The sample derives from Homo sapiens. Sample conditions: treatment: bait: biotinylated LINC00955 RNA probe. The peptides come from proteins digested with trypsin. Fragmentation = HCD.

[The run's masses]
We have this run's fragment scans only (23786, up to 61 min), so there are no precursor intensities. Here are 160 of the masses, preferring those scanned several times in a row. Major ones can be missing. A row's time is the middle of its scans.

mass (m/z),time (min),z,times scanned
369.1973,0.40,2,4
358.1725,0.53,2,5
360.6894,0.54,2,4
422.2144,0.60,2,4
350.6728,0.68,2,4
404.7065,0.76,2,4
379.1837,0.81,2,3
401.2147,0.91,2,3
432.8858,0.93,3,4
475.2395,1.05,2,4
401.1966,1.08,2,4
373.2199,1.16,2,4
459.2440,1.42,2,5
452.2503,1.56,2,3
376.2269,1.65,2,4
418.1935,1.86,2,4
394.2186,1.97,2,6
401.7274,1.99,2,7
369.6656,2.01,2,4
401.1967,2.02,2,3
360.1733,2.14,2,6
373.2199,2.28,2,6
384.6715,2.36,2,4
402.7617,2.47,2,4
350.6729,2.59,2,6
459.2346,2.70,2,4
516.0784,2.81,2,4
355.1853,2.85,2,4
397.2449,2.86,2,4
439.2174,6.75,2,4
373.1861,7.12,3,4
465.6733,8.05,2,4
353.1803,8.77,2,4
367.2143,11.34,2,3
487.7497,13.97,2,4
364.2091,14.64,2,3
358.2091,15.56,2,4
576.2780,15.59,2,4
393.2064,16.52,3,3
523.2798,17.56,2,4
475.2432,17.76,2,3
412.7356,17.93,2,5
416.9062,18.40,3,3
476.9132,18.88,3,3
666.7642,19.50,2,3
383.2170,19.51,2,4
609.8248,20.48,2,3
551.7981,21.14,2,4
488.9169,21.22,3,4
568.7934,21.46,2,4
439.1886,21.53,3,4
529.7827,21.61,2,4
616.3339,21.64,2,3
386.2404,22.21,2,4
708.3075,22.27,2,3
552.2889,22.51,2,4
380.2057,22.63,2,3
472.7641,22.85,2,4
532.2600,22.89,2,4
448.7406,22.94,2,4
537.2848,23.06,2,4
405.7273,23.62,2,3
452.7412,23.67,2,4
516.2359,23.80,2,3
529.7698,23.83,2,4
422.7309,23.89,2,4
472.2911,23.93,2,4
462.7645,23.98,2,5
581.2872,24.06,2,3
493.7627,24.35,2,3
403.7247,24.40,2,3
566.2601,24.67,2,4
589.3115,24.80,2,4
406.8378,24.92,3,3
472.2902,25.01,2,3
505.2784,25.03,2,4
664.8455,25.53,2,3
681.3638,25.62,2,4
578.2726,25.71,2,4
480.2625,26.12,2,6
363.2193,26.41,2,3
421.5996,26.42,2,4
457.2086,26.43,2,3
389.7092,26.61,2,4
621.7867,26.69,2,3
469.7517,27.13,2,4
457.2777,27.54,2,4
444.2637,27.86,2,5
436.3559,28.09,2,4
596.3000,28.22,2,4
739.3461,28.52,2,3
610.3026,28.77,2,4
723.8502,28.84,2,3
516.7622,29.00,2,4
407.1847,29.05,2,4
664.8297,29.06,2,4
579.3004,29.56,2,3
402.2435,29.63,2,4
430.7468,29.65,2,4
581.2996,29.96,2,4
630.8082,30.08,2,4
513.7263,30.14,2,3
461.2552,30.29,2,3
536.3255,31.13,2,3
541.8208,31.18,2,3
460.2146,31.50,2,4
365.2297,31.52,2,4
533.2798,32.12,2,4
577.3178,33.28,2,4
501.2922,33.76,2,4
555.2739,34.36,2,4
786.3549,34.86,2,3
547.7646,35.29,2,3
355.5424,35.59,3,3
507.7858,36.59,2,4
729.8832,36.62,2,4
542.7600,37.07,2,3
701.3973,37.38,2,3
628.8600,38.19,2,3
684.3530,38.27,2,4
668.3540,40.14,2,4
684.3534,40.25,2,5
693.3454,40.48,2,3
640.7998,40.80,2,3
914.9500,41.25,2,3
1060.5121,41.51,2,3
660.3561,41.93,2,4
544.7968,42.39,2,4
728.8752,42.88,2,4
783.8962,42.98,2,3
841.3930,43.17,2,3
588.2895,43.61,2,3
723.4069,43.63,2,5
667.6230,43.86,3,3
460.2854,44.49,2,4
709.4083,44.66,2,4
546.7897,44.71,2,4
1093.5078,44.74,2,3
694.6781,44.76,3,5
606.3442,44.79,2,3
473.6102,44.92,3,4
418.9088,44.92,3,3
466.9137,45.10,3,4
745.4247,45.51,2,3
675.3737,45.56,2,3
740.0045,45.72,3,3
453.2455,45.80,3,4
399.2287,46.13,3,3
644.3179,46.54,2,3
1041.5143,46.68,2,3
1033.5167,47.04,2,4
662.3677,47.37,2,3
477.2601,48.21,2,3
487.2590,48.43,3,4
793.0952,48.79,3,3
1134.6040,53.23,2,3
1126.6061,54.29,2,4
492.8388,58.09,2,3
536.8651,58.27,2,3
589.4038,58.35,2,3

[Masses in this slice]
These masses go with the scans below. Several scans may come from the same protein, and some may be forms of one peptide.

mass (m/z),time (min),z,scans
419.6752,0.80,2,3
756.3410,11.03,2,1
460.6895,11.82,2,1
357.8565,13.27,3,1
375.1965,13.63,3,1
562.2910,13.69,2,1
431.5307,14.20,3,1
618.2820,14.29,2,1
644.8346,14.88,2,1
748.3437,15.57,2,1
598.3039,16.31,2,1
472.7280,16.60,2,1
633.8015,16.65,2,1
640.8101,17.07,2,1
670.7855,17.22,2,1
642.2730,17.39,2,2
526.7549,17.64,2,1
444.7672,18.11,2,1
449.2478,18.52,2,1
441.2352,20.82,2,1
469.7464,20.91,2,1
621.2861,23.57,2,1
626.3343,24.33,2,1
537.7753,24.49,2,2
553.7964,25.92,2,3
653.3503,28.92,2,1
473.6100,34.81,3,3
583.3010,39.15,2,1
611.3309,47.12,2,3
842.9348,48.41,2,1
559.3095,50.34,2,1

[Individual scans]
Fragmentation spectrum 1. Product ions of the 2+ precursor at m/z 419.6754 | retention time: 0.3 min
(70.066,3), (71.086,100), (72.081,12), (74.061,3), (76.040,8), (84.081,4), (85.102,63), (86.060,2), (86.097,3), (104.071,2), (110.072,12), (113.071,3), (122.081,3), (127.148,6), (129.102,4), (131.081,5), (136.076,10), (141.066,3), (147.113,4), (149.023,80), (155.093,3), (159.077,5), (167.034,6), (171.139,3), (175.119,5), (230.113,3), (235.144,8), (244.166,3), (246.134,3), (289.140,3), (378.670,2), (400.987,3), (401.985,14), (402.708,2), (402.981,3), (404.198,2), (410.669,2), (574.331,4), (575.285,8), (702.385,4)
ID: GTEM[Oxidation]C[Carbamidomethyl]PK (0.90)
Source protein: Pre-mRNA-processing factor 6 (PRPF6, O94906)
Matched peaks: 147.11 (y1), 244.17 (y2), 404.20 (y3), 159.08 (b2), 129.10 (y1-H2O), 141.07 (b2-H2O), 131.08 (a2), 410.67 (precursor-H2O^2+), 70.07 (imm(P)), 74.06 (imm(T)), 84.08 (imm(K-NH3))

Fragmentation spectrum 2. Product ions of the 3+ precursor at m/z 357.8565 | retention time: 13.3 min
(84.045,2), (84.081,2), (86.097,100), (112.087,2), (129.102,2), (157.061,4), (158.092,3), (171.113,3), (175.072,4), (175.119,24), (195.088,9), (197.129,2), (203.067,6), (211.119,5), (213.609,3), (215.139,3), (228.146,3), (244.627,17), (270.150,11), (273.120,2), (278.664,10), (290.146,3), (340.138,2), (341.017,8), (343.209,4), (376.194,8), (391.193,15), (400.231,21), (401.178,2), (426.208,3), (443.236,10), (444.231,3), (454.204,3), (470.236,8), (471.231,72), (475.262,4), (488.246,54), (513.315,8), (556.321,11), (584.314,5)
ID: ARENIPTDR (0.99)
Source protein: Pre-mRNA-processing factor 6 (PRPF6, O94906)
Matched peaks: 175.12 (y1), 290.15 (y2), 391.19 (y3), 488.25 (y4), 244.63 (y4^2+), 228.15 (b2), 471.23 (b4), 584.31 (b5), 158.09 (y1-NH3), 273.12 (y2-NH3), 470.24 (y4-H2O), 211.12 (b2-NH3), 454.20 (b4-NH3), 443.24 (a4), 556.32 (a5), 84.05 (imm(E-H2O)), 86.10 (imm(L/I)), 112.09 (imm(R-NH3))

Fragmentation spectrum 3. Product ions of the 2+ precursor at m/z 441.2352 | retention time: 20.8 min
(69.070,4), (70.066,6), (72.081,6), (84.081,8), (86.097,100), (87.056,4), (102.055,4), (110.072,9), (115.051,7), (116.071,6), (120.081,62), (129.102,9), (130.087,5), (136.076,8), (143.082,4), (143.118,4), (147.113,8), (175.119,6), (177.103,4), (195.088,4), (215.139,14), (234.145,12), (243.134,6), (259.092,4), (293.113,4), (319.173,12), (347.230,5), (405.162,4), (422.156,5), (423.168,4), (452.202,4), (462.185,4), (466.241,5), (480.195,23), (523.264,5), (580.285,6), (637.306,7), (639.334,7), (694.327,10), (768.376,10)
ID: IEEYISK (0.99)
Source protein: U4/U6 small nuclear ribonucleoprotein Prp31 (PRPF31, Q8WWY3) (or a close relative)
Matched peaks: 147.11 (y1), 234.15 (y2), 347.23 (y3), 639.33 (y5), 768.38 (y6), 243.13 (b2), 129.10 (y1-H2O), 130.09 (y1-NH3), 215.14 (a2), 259.09 (int EE), 293.11 (int EY), 422.16 (int EEY), 84.08 (imm(K-NH3)), 86.10 (imm(L/I)), 102.06 (imm(E)), 136.08 (imm(Y))
Likely interfering peptide: HGGGGGGFGGGGFGSR (3+), giving 175.12 (y1), 195.09 (b2), 319.17 (y3), 466.24 (y4), 480.20 (b7), 523.26 (y5), 580.29 (y6), 637.31 (y7), 694.33 (y8)

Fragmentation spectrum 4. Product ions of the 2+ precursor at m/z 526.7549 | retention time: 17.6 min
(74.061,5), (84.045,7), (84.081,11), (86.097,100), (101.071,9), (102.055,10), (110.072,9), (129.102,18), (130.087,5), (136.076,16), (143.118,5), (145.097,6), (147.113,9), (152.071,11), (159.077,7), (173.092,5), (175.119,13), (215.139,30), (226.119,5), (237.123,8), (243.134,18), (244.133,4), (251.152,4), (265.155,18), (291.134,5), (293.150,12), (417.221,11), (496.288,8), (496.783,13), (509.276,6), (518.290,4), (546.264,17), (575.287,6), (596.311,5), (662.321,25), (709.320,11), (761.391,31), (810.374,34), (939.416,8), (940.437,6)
ID: LETYE[Carbamidomethyl]NAR (0.40)
Source protein: Pre-mRNA-processing factor 6 (PRPF6, O94906), if the peptide is right
Matched peaks: 175.12 (y1), 546.26 (y4), 709.32 (y5), 810.37 (y6), 939.42 (y7), 243.13 (b2), 215.14 (a2), 74.06 (imm(T)), 84.05 (imm(E-H2O)), 86.10 (imm(L/I)), 102.06 (imm(E)), 136.08 (imm(Y))

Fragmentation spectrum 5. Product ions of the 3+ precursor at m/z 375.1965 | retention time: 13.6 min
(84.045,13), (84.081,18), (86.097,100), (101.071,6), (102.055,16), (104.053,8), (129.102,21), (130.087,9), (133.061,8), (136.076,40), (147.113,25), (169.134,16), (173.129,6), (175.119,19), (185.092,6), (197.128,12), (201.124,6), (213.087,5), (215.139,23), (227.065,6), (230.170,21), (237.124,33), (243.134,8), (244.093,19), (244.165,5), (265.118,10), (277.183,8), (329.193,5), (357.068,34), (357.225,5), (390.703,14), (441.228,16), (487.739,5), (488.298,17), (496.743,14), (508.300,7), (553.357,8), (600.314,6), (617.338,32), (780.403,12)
ID: LETYENARK (0.99)
Source protein: Pre-mRNA-processing factor 6 (PRPF6, O94906)
Matched peaks: 147.11 (y1), 488.30 (y4), 617.34 (y5), 780.40 (y6), 390.70 (y6^2+), 441.23 (y7^2+), 243.13 (b2), 129.10 (y1-H2O), 130.09 (y1-NH3), 357.23 (y3-NH3), 600.31 (y5-NH3), 496.74 (y8-H2O^2+), 215.14 (a2), 237.12 (int TY-CO), 244.09 (int EN), 265.12 (int TY), 84.05 (imm(E-H2O)), 84.08 (imm(K-NH3)), 86.10 (imm(L/I)), 102.06 (imm(E)), 136.08 (imm(Y))

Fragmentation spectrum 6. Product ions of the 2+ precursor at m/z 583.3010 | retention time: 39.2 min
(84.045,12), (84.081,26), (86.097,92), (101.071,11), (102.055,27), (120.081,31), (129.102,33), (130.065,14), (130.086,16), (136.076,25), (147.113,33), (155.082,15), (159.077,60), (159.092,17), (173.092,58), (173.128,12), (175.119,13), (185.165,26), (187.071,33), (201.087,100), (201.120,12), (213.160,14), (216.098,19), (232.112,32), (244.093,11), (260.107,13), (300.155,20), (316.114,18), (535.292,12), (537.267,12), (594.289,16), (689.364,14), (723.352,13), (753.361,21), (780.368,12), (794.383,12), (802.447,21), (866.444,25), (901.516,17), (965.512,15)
ID: AEVLW[Dioxidation]LM[Oxidation]GAK (0.90)
Source protein: Pre-mRNA-processing factor 6 (PRPF6, O94906)
Matched peaks: 147.11 (y1), 535.29 (y5), 753.36 (y6), 866.44 (y7), 965.51 (y8), 201.09 (b2), 300.16 (b3), 129.10 (y1-H2O), 130.09 (y1-NH3), 689.36 (y6-CH4SO), 802.45 (y7-CH4SO), 901.52 (y8-CH4SO), 173.09 (a2), 185.17 (int VL-CO), 213.16 (int VL), 84.05 (imm(E-H2O)), 84.08 (imm(K-NH3)), 86.10 (imm(L/I)), 102.06 (imm(E)), 159.09 (imm(W))

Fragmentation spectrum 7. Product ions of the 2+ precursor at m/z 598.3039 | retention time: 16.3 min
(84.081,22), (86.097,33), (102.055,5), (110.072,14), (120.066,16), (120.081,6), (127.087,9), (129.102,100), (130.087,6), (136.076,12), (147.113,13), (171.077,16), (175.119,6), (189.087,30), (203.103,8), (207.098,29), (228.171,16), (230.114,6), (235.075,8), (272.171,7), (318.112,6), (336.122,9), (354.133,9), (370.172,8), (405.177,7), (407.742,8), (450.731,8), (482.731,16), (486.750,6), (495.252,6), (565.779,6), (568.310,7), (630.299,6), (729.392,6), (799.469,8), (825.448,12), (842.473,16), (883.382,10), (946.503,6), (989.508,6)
ID: VKGEK[Carbamyl]SGLM[Oxidation]ST (0.90)
Source protein: U4/U6 small nuclear ribonucleoprotein Prp31 (PRPF31, Q8WWY3)
Matched peaks: 120.07 (y1), 207.10 (y2), 354.13 (y3), 228.17 (b2), 729.39 (b7), 842.47 (b8), 989.51 (b9), 102.06 (y1-H2O), 189.09 (y2-H2O), 336.12 (y3-H2O), 568.31 (b5-NH3), 825.45 (b8-NH3), 486.75 (b9-NH3^2+), 405.18 (int SGLM[Oxidation]), 84.08 (imm(K-NH3)), 86.10 (imm(L/I))

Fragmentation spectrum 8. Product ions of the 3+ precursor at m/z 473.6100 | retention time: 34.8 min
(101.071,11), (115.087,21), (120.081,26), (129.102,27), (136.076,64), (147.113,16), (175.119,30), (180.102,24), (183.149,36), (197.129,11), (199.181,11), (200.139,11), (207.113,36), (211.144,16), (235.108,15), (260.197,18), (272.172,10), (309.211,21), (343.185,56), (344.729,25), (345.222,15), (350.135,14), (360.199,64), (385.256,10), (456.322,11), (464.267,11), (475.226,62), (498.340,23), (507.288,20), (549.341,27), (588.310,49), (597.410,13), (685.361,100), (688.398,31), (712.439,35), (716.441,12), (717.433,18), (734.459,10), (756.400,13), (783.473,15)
ID: QVKPLPAPLDGQR (0.99)
Source protein: U4/U6 small nuclear ribonucleoprotein Prp31 (PRPF31, Q8WWY3)
Matched peaks: 175.12 (y1), 360.20 (y3), 475.23 (y4), 588.31 (y5), 685.36 (y6), 343.19 (y6^2+), 756.40 (y7), 734.46 (b7), 549.34 (b5-NH3), 716.44 (b7-H2O), 717.43 (b7-NH3), 101.07 (a1), 200.14 (a2), 183.15 (int PL-CO), 211.14 (int PL)
Likely interfering peptide: YADVIIPR (2+), giving 235.11 (b2), 272.17 (y2), 350.14 (b3), 385.26 (y3), 498.34 (y4), 597.41 (y5), 712.44 (y6), 783.47 (y7)

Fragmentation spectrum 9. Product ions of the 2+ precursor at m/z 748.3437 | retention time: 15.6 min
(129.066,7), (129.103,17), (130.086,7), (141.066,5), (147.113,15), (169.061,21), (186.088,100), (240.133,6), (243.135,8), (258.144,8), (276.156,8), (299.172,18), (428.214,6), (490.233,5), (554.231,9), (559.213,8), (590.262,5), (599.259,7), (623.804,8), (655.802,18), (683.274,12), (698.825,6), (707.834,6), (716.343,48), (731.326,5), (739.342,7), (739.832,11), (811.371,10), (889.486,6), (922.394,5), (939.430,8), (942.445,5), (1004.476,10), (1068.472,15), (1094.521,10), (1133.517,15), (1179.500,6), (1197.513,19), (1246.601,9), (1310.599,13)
ID: GQIEEQKEM[Oxidation]MEK (0.50); else GQIEEQKEMM[Oxidation]EK (0.50)
Too few site-determining ions to place the modification firmly.
Source protein: Pre-mRNA-processing factor 6 (PRPF6, O94906)
Matched peaks, assuming the first: 147.11 (y1), 276.16 (y2), 554.23 (y4), 683.27 (y5), 811.37 (y6), 939.43 (y7), 1068.47 (y8), 1197.51 (y9), 599.26 (y9^2+), 1310.60 (y10), 655.80 (y10^2+), 186.09 (b2), 299.17 (b3), 428.21 (b4), 942.45 (b8), 129.10 (y1-H2O), 130.09 (y1-NH3), 258.14 (y2-H2O), 490.23 (y4-CH4SO), 922.39 (y7-NH3), 1004.48 (y8-CH4SO), 1133.52 (y9-CH4SO), 1179.50 (y9-H2O), 1246.60 (y10-CH4SO), 623.80 (y10-CH4SO^2+), 169.06 (b2-NH3), 716.34 (precursor-CH4SO^2+), 739.34 (precursor-H2O^2+), 739.83 (precursor-NH3^2+), 243.14 (int IE)

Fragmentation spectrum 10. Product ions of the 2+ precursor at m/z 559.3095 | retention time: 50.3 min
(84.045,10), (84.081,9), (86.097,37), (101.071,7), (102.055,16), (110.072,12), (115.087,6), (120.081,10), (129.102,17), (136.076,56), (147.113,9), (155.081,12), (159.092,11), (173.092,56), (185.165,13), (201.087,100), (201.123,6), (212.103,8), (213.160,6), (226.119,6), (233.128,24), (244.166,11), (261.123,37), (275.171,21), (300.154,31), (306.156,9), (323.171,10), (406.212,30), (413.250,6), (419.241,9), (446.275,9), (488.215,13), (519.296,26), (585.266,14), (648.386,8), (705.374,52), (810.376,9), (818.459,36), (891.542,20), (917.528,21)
Against scan 6, the neutral mass is about 47.98 Da lighter. Recurring here: scan 6's b2, b3 and y1. Shifted by that mass: that scan's y6 to 705.37, y7 to 818.46, y8 to 917.53.
ID: AEVLWLMGAK (0.99)
Source protein: Pre-mRNA-processing factor 6 (PRPF6, O94906)
Matched peaks: 147.11 (y1), 275.17 (y3), 406.21 (y4), 519.30 (y5), 705.37 (y6), 818.46 (y7), 917.53 (y8), 201.09 (b2), 300.15 (b3), 129.10 (y1-H2O), 201.12 (y2-NH3), 173.09 (a2), 185.17 (int VL-CO), 213.16 (int VL), 84.05 (imm(E-H2O)), 84.08 (imm(K-NH3)), 86.10 (imm(L/I)), 102.06 (imm(E)), 159.09 (imm(W))

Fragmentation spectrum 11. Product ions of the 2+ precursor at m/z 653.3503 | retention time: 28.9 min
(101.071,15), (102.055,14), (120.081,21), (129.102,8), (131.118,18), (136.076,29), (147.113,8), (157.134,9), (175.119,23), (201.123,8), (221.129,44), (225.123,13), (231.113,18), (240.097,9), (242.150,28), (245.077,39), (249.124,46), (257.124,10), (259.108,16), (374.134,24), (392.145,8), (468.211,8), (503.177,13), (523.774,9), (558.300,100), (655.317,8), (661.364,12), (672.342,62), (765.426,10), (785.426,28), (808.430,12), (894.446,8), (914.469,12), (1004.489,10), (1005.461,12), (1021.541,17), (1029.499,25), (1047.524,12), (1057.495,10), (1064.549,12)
ID: IQQQFSDLK[Carbamyl]R (0.40)
Source protein: Pre-mRNA-processing factor 6 (PRPF6, O94906), if the peptide is right
Matched peaks: 175.12 (y1), 661.36 (y5), 808.43 (y6), 1064.55 (y8), 242.15 (b2), 1047.52 (y8-NH3), 523.77 (y8-H2O^2+), 225.12 (b2-NH3), 101.07 (imm(Q)), 120.08 (imm(F))

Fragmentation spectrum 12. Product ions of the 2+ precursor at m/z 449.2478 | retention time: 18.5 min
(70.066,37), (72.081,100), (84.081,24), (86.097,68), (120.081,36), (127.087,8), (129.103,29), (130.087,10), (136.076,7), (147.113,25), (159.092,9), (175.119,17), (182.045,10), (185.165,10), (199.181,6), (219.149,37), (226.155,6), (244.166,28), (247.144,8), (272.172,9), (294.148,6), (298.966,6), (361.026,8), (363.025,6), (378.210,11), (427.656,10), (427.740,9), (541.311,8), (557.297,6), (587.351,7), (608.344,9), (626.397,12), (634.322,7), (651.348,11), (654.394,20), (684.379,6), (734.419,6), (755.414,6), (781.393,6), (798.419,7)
ID: VFM[Oxidation]K[Carbamyl]SVK (0.50)
Source protein: Pre-mRNA-processing factor 6 (PRPF6, O94906), if the peptide is right
Matched peaks: 147.11 (y1), 651.35 (y5), 798.42 (y6), 247.14 (b2), 129.10 (y1-H2O), 130.09 (y1-NH3), 587.35 (y5-CH4SO), 634.32 (y5-NH3), 734.42 (y6-CH4SO), 781.39 (y6-NH3), 219.15 (a2), 72.08 (imm(V)), 84.08 (imm(K-NH3)), 120.08 (imm(F))

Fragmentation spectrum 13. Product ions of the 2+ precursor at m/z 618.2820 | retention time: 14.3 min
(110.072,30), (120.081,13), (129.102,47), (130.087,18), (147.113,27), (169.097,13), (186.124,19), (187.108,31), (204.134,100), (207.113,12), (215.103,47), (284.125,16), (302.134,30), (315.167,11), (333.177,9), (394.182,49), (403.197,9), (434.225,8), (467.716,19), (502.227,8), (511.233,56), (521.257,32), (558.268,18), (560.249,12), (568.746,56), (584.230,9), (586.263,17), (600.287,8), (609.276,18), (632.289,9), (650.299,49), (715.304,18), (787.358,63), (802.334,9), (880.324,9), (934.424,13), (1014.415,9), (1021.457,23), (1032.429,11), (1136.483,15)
ID: VDSFHESTEGK (0.99)
Source protein: U4/U6 small nuclear ribonucleoprotein Prp31 (PRPF31, Q8WWY3)
Matched peaks: 147.11 (y1), 204.13 (y2), 333.18 (y3), 434.23 (y4), 521.26 (y5), 650.30 (y6), 787.36 (y7), 394.18 (y7^2+), 934.42 (y8), 467.72 (y8^2+), 1021.46 (y9), 511.23 (y9^2+), 1136.48 (y10), 568.75 (y10^2+), 215.10 (b2), 302.13 (b3), 586.26 (b5), 715.30 (b6), 802.33 (b7), 1032.43 (b9), 129.10 (y1-H2O), 130.09 (y1-NH3), 186.12 (y2-H2O), 315.17 (y3-H2O), 632.29 (y6-H2O), 502.23 (y9-H2O^2+), 284.13 (b3-H2O), 1014.42 (b9-H2O), 187.11 (a2), 558.27 (a5), 609.28 (precursor-H2O^2+), 110.07 (imm(H)), 120.08 (imm(F))

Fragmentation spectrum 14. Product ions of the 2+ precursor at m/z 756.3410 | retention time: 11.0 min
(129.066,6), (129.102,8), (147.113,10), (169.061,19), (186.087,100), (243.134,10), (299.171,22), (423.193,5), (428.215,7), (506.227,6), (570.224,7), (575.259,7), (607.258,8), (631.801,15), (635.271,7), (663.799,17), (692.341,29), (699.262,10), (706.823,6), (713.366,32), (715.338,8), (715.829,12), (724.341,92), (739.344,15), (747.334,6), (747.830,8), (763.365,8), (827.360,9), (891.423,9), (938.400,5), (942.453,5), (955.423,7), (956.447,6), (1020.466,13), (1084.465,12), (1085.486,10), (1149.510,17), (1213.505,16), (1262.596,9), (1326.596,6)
ID: GQIEEQKEM[Oxidation]M[Oxidation]EK (0.99)
Source protein: Pre-mRNA-processing factor 6 (PRPF6, O94906)
Matched peaks: 147.11 (y1), 423.19 (y3), 570.22 (y4), 827.36 (y6), 955.42 (y7), 1084.47 (y8), 1213.51 (y9), 607.26 (y9^2+), 1326.60 (y10), 663.80 (y10^2+), 186.09 (b2), 299.17 (b3), 428.22 (b4), 942.45 (b8), 129.10 (y1-H2O), 506.23 (y4-CH4SO), 635.27 (y5-CH4SO), 763.37 (y6-CH4SO), 891.42 (y7-CH4SO), 938.40 (y7-NH3), 1020.47 (y8-CH4SO), 1149.51 (y9-CH4SO), 575.26 (y9-CH4SO^2+), 1262.60 (y10-CH4SO), 631.80 (y10-CH4SO^2+), 169.06 (b2-NH3), 724.34 (precursor-CH4SO^2+), 747.33 (precursor-H2O^2+), 747.83 (precursor-NH3^2+), 243.13 (int IE)

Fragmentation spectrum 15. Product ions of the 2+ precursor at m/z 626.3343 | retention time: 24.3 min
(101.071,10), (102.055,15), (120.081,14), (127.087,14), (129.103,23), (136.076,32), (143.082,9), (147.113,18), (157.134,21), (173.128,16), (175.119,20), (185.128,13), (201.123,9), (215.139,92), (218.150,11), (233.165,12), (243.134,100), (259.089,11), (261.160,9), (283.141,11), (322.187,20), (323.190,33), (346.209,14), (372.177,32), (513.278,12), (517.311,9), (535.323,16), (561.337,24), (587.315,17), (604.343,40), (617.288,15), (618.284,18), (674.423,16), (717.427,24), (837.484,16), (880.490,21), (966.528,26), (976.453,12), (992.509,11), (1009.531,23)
Relative to scan 3, this peptide measures about 370.20 Da heavier. Recurring here: scan 3's b2 and y1. Shifted by that mass: scan 3's y2 to 604.34 (y5 here), y3 to 717.43 (y6 here), y5 to 1009.53 (y8 here).
ID: IEEYISK[Carbamyl]QAK (0.90)
Source protein: U4/U6 small nuclear ribonucleoprotein Prp31 (PRPF31, Q8WWY3)
Matched peaks: 147.11 (y1), 218.15 (y2), 346.21 (y3), 517.31 (y4), 604.34 (y5), 717.43 (y6), 880.49 (y7), 1009.53 (y8), 243.13 (b2), 372.18 (b3), 129.10 (y1-H2O), 201.12 (y2-NH3), 587.32 (y5-NH3), 992.51 (y8-NH3), 215.14 (a2), 101.07 (imm(Q)), 102.06 (imm(E)), 136.08 (imm(Y))

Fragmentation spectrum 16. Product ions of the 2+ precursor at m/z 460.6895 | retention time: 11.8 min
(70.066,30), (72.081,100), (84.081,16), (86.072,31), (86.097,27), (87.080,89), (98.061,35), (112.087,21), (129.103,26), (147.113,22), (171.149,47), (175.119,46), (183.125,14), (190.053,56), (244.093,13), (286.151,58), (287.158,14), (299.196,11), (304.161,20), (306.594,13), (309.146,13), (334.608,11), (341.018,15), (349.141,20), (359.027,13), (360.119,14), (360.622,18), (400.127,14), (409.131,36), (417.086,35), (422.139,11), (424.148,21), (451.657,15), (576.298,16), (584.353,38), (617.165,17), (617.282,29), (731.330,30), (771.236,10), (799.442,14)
ID: [Acetyl]-M[Oxidation]NPNC[Carbamidomethyl]AR (0.95)
Source protein: LIM and SH3 domain protein 1 (LASP1, Q14847)
Matched peaks: 175.12 (y1), 617.28 (y5), 309.15 (y5^2+), 731.33 (y6), 190.05 (b1), 70.07 (imm(P)), 112.09 (imm(R-NH3))

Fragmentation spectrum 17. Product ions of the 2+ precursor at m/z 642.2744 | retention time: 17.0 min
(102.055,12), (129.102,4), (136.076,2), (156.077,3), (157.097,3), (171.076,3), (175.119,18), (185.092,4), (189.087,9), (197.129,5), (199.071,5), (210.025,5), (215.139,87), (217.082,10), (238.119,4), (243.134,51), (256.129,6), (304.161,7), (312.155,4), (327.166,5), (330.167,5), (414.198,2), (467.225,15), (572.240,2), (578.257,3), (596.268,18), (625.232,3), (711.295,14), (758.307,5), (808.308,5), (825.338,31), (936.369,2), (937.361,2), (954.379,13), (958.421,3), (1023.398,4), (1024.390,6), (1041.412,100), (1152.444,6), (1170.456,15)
ID: LESENDEYER (0.99)
Source protein: Pre-mRNA-processing factor 6 (PRPF6, O94906)
Matched peaks: 175.12 (y1), 304.16 (y2), 467.23 (y3), 596.27 (y4), 711.30 (y5), 825.34 (y6), 954.38 (y7), 1041.41 (y8), 1170.46 (y9), 243.13 (b2), 330.17 (b3), 578.26 (y4-H2O), 808.31 (y6-NH3), 936.37 (y7-H2O), 937.36 (y7-NH3), 1023.40 (y8-H2O), 1024.39 (y8-NH3), 1152.44 (y9-H2O), 312.16 (b3-H2O), 215.14 (a2), 189.09 (int ES-CO), 199.07 (int ES-H2O), 217.08 (int ES), 102.06 (imm(E)), 136.08 (imm(Y))

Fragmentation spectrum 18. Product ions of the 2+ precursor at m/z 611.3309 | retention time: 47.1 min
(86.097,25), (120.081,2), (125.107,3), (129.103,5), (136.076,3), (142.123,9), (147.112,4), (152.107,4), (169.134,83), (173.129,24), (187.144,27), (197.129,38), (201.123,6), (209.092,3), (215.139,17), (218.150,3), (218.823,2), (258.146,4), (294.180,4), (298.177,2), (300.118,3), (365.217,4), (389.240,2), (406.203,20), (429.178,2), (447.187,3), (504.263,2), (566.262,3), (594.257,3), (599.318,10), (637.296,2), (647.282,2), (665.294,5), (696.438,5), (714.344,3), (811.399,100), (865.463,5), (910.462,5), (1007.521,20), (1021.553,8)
ID: LTPVPDSFFAK (0.99)
Source protein: Pre-mRNA-processing factor 6 (PRPF6, O94906)
Matched peaks: 147.11 (y1), 218.15 (y2), 365.22 (y3), 599.32 (y5), 714.34 (y6), 811.40 (y7), 406.20 (y7^2+), 910.46 (y8), 1007.52 (y9), 504.26 (y9^2+), 215.14 (b2), 129.10 (y1-H2O), 201.12 (y2-NH3), 197.13 (b2-H2O), 294.18 (b3-H2O), 187.14 (a2), 298.18 (int TPV), 300.12 (int PDS), 447.19 (int PDSF), 594.26 (int PDSFF), 665.29 (int PDSFFA), 86.10 (imm(L/I)), 120.08 (imm(F))

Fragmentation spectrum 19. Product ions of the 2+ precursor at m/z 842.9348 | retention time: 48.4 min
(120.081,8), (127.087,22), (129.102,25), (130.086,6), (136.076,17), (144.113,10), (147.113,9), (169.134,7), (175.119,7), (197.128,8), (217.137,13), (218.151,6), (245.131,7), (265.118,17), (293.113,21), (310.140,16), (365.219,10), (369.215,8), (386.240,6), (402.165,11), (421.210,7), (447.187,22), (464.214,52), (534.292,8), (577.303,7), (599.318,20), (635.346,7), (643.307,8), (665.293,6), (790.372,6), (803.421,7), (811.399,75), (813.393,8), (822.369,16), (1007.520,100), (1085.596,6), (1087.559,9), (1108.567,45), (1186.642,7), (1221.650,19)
Relative to scan 18, the neutral mass is about 463.21 Da heavier. Recurring here: that scan's y1, y2, y3, y5, y7 and y9.
ID: YEK[Carbamyl]LTPVPDSFFAK (0.90)
Source protein: Pre-mRNA-processing factor 6 (PRPF6, O94906)
Matched peaks: 147.11 (y1), 218.15 (y2), 365.22 (y3), 599.32 (y5), 811.40 (y7), 1007.52 (y9), 1108.57 (y10), 1221.65 (y11), 293.11 (b2), 464.21 (b3), 577.30 (b4), 129.10 (y1-H2O), 130.09 (y1-NH3), 447.19 (b3-NH3), 265.12 (a2), 169.13 (int PV-CO), 197.13 (int PV), 386.24 (int K[Carbamyl]LT), 643.31 (int PVPDSF), 665.29 (int PDSFFA), 120.08 (imm(F)), 136.08 (imm(Y))

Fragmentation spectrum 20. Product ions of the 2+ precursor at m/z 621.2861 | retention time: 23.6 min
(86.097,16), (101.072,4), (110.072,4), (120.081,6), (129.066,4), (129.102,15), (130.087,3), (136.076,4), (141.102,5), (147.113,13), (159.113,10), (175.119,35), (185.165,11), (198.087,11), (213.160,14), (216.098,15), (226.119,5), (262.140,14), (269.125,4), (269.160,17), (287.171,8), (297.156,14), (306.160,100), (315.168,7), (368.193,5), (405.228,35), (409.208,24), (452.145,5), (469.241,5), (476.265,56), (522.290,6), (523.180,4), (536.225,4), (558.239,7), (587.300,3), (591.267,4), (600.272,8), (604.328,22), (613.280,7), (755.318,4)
ID: AGSVATC[Trioxidation]QAVMR (0.90)
Source protein: Pre-mRNA-processing factor 6 (PRPF6, O94906)
Matched peaks: 175.12 (y1), 306.16 (y2), 405.23 (y3), 476.27 (y4), 604.33 (y5), 755.32 (y6), 129.07 (b2), 216.10 (b3), 315.17 (b4), 587.30 (y5-NH3), 198.09 (b3-H2O), 297.16 (b4-H2O), 368.19 (b5-H2O), 469.24 (b6-H2O), 101.07 (a2), 287.17 (a4), 452.15 (int ATC[Trioxidation]Q)

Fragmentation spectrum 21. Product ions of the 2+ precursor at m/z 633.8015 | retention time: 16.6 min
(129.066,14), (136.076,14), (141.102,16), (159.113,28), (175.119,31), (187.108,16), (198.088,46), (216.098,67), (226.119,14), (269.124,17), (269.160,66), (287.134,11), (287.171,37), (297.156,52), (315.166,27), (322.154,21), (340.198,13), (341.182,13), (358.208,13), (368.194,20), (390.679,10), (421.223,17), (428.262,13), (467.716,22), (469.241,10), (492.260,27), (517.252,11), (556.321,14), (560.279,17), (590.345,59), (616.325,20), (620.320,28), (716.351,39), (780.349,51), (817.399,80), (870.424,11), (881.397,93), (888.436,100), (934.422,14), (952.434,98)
Against scan 20, this peptide measures about 25.03 Da heavier. Shared peaks include that scan's b2, b3, b4 and y1. Shifted by that mass: scan 20's y6 to 780.35.
ID: AGSVATC[Carbamidomethyl]QAVM[Oxidation]R (0.99)
Source protein: Pre-mRNA-processing factor 6 (PRPF6, O94906)
Matched peaks: 175.12 (y1), 322.15 (y2), 421.22 (y3), 492.26 (y4), 620.32 (y5), 780.35 (y6), 390.68 (y6^2+), 881.40 (y7), 952.43 (y8), 129.07 (b2), 216.10 (b3), 315.17 (b4), 428.26 (y4-CH4SO), 556.32 (y5-CH4SO), 716.35 (y6-CH4SO), 817.40 (y7-CH4SO), 888.44 (y8-CH4SO), 934.42 (y8-H2O), 467.72 (y8-H2O^2+), 517.25 (y9-H2O^2+), 198.09 (b3-H2O), 297.16 (b4-H2O), 368.19 (b5-H2O), 469.24 (b6-H2O), 287.17 (a4), 159.11 (int SV-CO), 187.11 (int SV)

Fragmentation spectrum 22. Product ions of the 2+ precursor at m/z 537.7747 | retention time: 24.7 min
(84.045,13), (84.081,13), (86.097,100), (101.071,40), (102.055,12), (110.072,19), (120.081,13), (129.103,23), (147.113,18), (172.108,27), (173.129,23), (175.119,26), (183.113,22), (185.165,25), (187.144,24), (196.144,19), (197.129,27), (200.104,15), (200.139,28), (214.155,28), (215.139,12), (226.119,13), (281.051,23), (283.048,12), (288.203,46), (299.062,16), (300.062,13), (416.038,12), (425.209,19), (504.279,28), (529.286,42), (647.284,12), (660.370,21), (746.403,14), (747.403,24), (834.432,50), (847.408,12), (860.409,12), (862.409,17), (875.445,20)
ID: [Carbamidomethyl]-AAELETDIR (0.65)
Source protein: Pre-mRNA-processing factor 6 (PRPF6, O94906), if the peptide is right
Matched peaks: 175.12 (y1), 288.20 (y2), 504.28 (y4), 746.40 (y6), 875.45 (y7), 200.10 (b2), 101.07 (a1), 172.11 (a2), 84.05 (imm(E-H2O)), 86.10 (imm(L/I)), 102.06 (imm(E))

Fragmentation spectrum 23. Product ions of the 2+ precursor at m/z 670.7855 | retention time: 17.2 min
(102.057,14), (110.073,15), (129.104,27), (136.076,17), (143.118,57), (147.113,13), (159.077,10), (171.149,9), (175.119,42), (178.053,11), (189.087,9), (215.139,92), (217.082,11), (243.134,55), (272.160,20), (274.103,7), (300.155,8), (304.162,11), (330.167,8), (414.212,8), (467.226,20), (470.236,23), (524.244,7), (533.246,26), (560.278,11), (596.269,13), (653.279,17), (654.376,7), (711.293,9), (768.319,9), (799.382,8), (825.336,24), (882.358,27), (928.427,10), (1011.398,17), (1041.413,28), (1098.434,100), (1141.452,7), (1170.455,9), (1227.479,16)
ID: LESEND[Carbamidomethyl]EYER (0.35); else LESE[Carbamidomethyl]NDEYER (0.30); else LESENDE[Carbamidomethyl]YER (0.05)
Too few site-determining ions to place the modification firmly.
Source protein: Pre-mRNA-processing factor 6 (PRPF6, O94906), if the peptide is right
Matched peaks, assuming the first: 175.12 (y1), 304.16 (y2), 467.23 (y3), 596.27 (y4), 768.32 (y5), 882.36 (y6), 1011.40 (y7), 1098.43 (y8), 1227.48 (y9), 243.13 (b2), 330.17 (b3), 215.14 (a2), 189.09 (int ES-CO), 217.08 (int ES), 136.08 (imm(Y))

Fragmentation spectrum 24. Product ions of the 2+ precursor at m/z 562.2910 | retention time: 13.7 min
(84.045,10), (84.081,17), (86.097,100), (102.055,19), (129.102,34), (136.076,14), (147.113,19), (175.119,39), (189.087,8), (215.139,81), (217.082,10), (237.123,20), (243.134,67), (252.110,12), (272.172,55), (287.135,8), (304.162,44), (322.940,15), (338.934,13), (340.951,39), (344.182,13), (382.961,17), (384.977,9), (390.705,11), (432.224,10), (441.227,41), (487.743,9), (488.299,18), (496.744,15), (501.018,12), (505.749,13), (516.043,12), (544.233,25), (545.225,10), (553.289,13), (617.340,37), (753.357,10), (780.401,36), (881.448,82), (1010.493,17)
Same neutral mass as scan 5, in a different charge state and at about the same time. The peaks in common include scan 5's b2, y1, y4, y5, y6, y6^2+ and y7^2+.
ID: LETYENARK (0.99)
Source protein: Pre-mRNA-processing factor 6 (PRPF6, O94906)
Matched peaks: 147.11 (y1), 488.30 (y4), 617.34 (y5), 780.40 (y6), 390.71 (y6^2+), 881.45 (y7), 441.23 (y7^2+), 1010.49 (y8), 505.75 (y8^2+), 243.13 (b2), 344.18 (b3), 129.10 (y1-H2O), 432.22 (y7-H2O^2+), 496.74 (y8-H2O^2+), 215.14 (a2), 553.29 (precursor-H2O^2+), 84.05 (imm(E-H2O)), 84.08 (imm(K-NH3)), 86.10 (imm(L/I)), 102.06 (imm(E)), 136.08 (imm(Y))

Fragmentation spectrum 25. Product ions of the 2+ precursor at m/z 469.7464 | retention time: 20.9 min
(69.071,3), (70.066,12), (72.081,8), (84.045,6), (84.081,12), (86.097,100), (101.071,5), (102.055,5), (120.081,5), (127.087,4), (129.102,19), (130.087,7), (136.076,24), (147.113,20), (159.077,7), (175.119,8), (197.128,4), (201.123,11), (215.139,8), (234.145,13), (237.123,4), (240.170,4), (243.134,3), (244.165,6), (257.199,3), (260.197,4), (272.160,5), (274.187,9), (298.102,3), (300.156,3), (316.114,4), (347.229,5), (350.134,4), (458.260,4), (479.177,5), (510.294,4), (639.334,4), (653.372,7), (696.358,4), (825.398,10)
ID: IEE[Carbamidomethyl]YISK (0.45); else IE[Carbamidomethyl]EYISK (0.25)
Too few site-determining ions to place the modification firmly.
Source protein: U4/U6 small nuclear ribonucleoprotein Prp31 (PRPF31, Q8WWY3) (or a close relative), if the peptide is right
Matched peaks, assuming the first: 147.11 (y1), 234.15 (y2), 347.23 (y3), 510.29 (y4), 696.36 (y5), 825.40 (y6), 243.13 (b2), 129.10 (y1-H2O), 130.09 (y1-NH3), 215.14 (a2), 201.12 (int IS), 298.10 (int EE[Carbamidomethyl]-H2O), 316.11 (int EE[Carbamidomethyl]), 350.13 (int E[Carbamidomethyl]Y), 479.18 (int EE[Carbamidomethyl]Y), 84.05 (imm(E-H2O)), 84.08 (imm(K-NH3)), 86.10 (imm(L/I)), 102.06 (imm(E)), 136.08 (imm(Y))

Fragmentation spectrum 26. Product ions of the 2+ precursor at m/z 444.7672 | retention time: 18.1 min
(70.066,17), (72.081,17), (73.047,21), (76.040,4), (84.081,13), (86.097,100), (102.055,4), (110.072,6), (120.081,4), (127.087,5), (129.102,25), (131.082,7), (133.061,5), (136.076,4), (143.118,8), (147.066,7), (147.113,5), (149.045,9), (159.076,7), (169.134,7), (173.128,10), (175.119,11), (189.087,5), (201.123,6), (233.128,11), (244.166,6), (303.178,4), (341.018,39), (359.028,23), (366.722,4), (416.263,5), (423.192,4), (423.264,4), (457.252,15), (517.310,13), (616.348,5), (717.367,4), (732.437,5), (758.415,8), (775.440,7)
ID: ISK[Carbamyl]TLQR (0.70); else [Carbamyl]-ISKTLQR (0.05)
Too few site-determining ions to place the modification firmly.
Source protein: U4/U6 small nuclear ribonucleoprotein Prp31 (PRPF31, Q8WWY3), if the peptide is right
Matched peaks, assuming the first: 175.12 (y1), 303.18 (y2), 416.26 (y3), 517.31 (y4), 775.44 (y6), 201.12 (b2), 758.42 (y6-NH3), 173.13 (a2), 86.10 (imm(L/I))

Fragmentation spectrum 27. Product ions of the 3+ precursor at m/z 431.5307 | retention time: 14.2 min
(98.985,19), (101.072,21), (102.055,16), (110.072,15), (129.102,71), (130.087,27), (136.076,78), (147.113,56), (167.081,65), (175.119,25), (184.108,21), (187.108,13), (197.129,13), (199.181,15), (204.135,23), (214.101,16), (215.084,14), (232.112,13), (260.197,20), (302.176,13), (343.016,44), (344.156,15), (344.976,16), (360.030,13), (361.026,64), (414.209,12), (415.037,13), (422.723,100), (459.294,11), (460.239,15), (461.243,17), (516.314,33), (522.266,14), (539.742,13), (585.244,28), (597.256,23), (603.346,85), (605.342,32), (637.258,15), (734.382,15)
ID: VDSFHESTE[Carbamidomethyl]GK (0.10); else VDSFHE[Carbamidomethyl]STEGK (0.10); else VDSFH[Carbamidomethyl]ESTEGK (0.10)
Too few site-determining ions to place the modification firmly.
Source protein: U4/U6 small nuclear ribonucleoprotein Prp31 (PRPF31, Q8WWY3), if the peptide is right
Matched peaks, assuming the first: 147.11 (y1), 204.14 (y2), 539.74 (y9^2+), 597.26 (y10^2+), 129.10 (y1-H2O), 130.09 (y1-NH3), 187.11 (a2), 102.06 (imm(E)), 110.07 (imm(H))

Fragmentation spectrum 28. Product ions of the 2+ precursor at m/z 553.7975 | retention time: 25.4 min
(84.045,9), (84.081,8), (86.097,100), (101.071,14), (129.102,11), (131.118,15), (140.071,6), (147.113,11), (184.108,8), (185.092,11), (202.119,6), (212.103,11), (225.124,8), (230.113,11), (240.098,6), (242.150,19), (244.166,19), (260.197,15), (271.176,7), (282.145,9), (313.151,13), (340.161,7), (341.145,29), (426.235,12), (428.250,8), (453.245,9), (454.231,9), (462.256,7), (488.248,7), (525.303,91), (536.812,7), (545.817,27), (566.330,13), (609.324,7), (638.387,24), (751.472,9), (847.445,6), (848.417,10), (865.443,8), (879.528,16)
ID: IQQQFSDLK (0.99)
Source protein: Pre-mRNA-processing factor 6 (PRPF6, O94906)
Matched peaks: 147.11 (y1), 260.20 (y2), 462.26 (y4), 609.32 (y5), 865.44 (y7), 242.15 (b2), 129.10 (y1-H2O), 848.42 (y7-NH3), 488.25 (y8-H2O^2+), 225.12 (b2-NH3), 84.05 (imm(Q-NH3)), 84.08 (imm(K-NH3)), 86.10 (imm(L/I)), 101.07 (imm(Q))

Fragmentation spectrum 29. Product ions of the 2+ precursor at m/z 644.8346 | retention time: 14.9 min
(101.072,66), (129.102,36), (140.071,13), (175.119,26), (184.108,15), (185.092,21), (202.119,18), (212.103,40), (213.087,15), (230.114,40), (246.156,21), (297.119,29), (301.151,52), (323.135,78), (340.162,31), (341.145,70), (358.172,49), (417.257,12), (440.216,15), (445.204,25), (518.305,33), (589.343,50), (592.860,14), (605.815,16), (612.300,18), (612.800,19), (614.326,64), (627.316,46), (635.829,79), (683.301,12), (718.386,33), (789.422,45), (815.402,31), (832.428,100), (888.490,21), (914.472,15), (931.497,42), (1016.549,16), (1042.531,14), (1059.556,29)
ID: QTQVNEATK[Carbamyl]AR (0.90)
Source protein: U4/U6 small nuclear ribonucleoprotein Prp31 (PRPF31, Q8WWY3)
Matched peaks: 175.12 (y1), 246.16 (y2), 417.26 (y3), 518.31 (y4), 589.34 (y5), 718.39 (y6), 832.43 (y7), 931.50 (y8), 1059.56 (y9), 230.11 (b2), 358.17 (b3), 815.40 (y7-NH3), 914.47 (y8-NH3), 1042.53 (y9-NH3), 212.10 (b2-H2O), 213.09 (b2-NH3), 340.16 (b3-H2O), 341.15 (b3-NH3), 440.22 (b4-NH3), 683.30 (b6-NH3), 101.07 (a1), 202.12 (a2), 635.83 (precursor-H2O^2+)

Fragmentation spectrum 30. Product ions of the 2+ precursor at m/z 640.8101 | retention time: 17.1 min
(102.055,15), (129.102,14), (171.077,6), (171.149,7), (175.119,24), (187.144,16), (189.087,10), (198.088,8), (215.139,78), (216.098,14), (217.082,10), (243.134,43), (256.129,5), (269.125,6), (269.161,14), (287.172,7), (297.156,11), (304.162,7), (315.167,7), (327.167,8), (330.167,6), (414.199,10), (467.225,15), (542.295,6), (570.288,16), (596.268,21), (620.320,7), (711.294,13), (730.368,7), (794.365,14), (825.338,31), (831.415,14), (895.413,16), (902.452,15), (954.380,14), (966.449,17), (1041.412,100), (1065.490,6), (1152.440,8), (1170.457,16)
Against scan 21, the neutral mass is about 14.02 Da heavier. The peaks in common include scan 21's b3, b4, y1 and y5. Moved by the same mass: that scan's y6 to 794.37, y7 to 895.41, y8 to 966.45.
ID: AGSVATC[Propionamide]QAVM[Oxidation]R (0.90)
Source protein: Pre-mRNA-processing factor 6 (PRPF6, O94906)
Matched peaks: 175.12 (y1), 620.32 (y5), 794.37 (y6), 895.41 (y7), 966.45 (y8), 216.10 (b3), 315.17 (b4), 730.37 (y6-CH4SO), 831.42 (y7-CH4SO), 902.45 (y8-CH4SO), 198.09 (b3-H2O), 297.16 (b4-H2O), 287.17 (a4)

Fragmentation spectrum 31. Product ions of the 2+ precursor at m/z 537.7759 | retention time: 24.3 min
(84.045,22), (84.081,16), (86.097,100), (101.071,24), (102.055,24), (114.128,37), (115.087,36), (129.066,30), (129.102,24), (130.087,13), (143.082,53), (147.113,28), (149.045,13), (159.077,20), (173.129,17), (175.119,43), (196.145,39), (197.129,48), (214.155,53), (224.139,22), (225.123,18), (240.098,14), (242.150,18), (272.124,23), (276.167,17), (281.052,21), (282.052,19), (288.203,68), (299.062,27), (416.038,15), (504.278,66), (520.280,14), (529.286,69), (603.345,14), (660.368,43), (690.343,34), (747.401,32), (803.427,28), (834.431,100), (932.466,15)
ID: AAELE[Carbamidomethyl]TDIR (0.75)
Source protein: Pre-mRNA-processing factor 6 (PRPF6, O94906), if the peptide is right
Matched peaks: 175.12 (y1), 288.20 (y2), 504.28 (y4), 690.34 (y5), 803.43 (y6), 932.47 (y7), 143.08 (b2), 272.12 (b3), 115.09 (a2), 84.05 (imm(E-H2O)), 86.10 (imm(L/I)), 102.06 (imm(E))

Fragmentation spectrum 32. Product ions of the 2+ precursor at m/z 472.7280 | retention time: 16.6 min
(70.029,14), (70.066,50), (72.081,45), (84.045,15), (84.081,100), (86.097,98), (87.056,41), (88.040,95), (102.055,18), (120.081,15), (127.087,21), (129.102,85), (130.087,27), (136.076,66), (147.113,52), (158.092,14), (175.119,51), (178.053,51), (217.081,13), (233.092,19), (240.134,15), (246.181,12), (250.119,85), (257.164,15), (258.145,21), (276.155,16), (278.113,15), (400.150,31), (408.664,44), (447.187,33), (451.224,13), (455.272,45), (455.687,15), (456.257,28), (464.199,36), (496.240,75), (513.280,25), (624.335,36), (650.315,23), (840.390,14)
ID: NYK[Carbamyl]GYEK (0.65); else [Carbamyl]-NYKGYEK (0.25)
Too few site-determining ions to place the modification firmly.
Source protein: LIM and SH3 domain protein 1 (LASP1, Q14847) (or a close relative)
Matched peaks, assuming the first: 147.11 (y1), 276.16 (y2), 496.24 (y4), 278.11 (b2), 129.10 (y1-H2O), 130.09 (y1-NH3), 258.15 (y2-H2O), 650.32 (y5-NH3), 87.06 (a1), 250.12 (a2), 84.05 (imm(E-H2O)), 84.08 (imm(K-NH3)), 102.06 (imm(E)), 136.08 (imm(Y))

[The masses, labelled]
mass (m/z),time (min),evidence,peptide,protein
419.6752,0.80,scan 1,GTEM[Oxidation]C[Carbamidomethyl]PK,PRPF6
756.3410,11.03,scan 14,GQIEEQKEM[Oxidation]M[Oxidation]EK,PRPF6
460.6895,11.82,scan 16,[Acetyl]-M[Oxidation]NPNC[Carbamidomethyl]AR,LASP1
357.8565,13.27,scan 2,ARENIPTDR,PRPF6
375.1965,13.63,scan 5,LETYENARK,PRPF6
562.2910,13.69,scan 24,LETYENARK,PRPF6
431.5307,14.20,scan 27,VDSFHESTE[Carbamidomethyl]GK (only a guess),"PRPF31, if the peptide is right"
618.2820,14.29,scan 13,VDSFHESTEGK,PRPF31
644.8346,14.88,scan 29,QTQVNEATK[Carbamyl]AR,PRPF31
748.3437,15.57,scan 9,GQIEEQKEM[Oxidation]MEK (site uncertain),PRPF6
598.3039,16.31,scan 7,VKGEK[Carbamyl]SGLM[Oxidation]ST,PRPF31
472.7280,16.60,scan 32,NYK[Carbamyl]GYEK (site uncertain),LASP1 (or a close relative)
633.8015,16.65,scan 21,AGSVATC[Carbamidomethyl]QAVM[Oxidation]R,PRPF6
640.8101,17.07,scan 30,AGSVATC[Propionamide]QAVM[Oxidation]R,PRPF6
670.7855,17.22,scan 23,LESEND[Carbamidomethyl]EYER (only a guess),"PRPF6, if the peptide is right"
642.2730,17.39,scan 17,LESENDEYER,PRPF6
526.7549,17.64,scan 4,LETYE[Carbamidomethyl]NAR (only a guess),"PRPF6, if the peptide is right"
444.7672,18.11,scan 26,ISK[Carbamyl]TLQR (uncertain),"PRPF31, if the peptide is right"
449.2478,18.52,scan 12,VFM[Oxidation]K[Carbamyl]SVK (only a guess),"PRPF6, if the peptide is right"
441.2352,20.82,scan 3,IEEYISK,PRPF31 (or a close relative)
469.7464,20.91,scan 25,IEE[Carbamidomethyl]YISK (only a guess),"PRPF31 (or a close relative), if the peptide is right"
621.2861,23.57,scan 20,AGSVATC[Trioxidation]QAVMR,PRPF6
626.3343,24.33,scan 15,IEEYISK[Carbamyl]QAK,PRPF31
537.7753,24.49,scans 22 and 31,AAELE[Carbamidomethyl]TDIR (uncertain),"PRPF6, if the peptide is right"
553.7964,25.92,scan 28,IQQQFSDLK,PRPF6
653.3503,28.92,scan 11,IQQQFSDLK[Carbamyl]R (only a guess),"PRPF6, if the peptide is right"
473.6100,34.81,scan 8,QVKPLPAPLDGQR,PRPF31
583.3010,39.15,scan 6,AEVLW[Dioxidation]LM[Oxidation]GAK,PRPF6
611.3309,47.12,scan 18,LTPVPDSFFAK,PRPF6
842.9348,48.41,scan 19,YEK[Carbamyl]LTPVPDSFFAK,PRPF6
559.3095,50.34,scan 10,AEVLWLMGAK,PRPF6

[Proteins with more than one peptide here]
- Scans 1, 2, 5, 6, 9, 10, 14, 17, 18, 19, 20, 21, 24, 28 and 30: 10 peptides of Pre-mRNA-processing factor 6 (PRPF6, O94906). These scans cover residues 138-146, 176-189, 335-341, 443-451, 456-464, 516-527, 607-616, 651-660 and 716-727 of its 941 residues. Scans 4, 11, 12, 22, 23 and 31 may belong here too.
- Scans 3, 7, 8, 13, 15 and 29: 6 peptides of U4/U6 small nuclear ribonucleoprotein Prp31 (PRPF31, Q8WWY3). These scans cover residues 67-76, 305-315, 339-351, 409-419 and 489-499 of its 499 residues. 1 of the peptides could also come from a close relative. Scans 25, 26 and 27 may belong here too.
- Scans 16 and 32: 2 peptides of LIM and SH3 domain protein 1 (LASP1, Q14847). These scans cover residues 1-7 and 43-49 of its 261 residues. 1 of the peptides could also come from a close relative.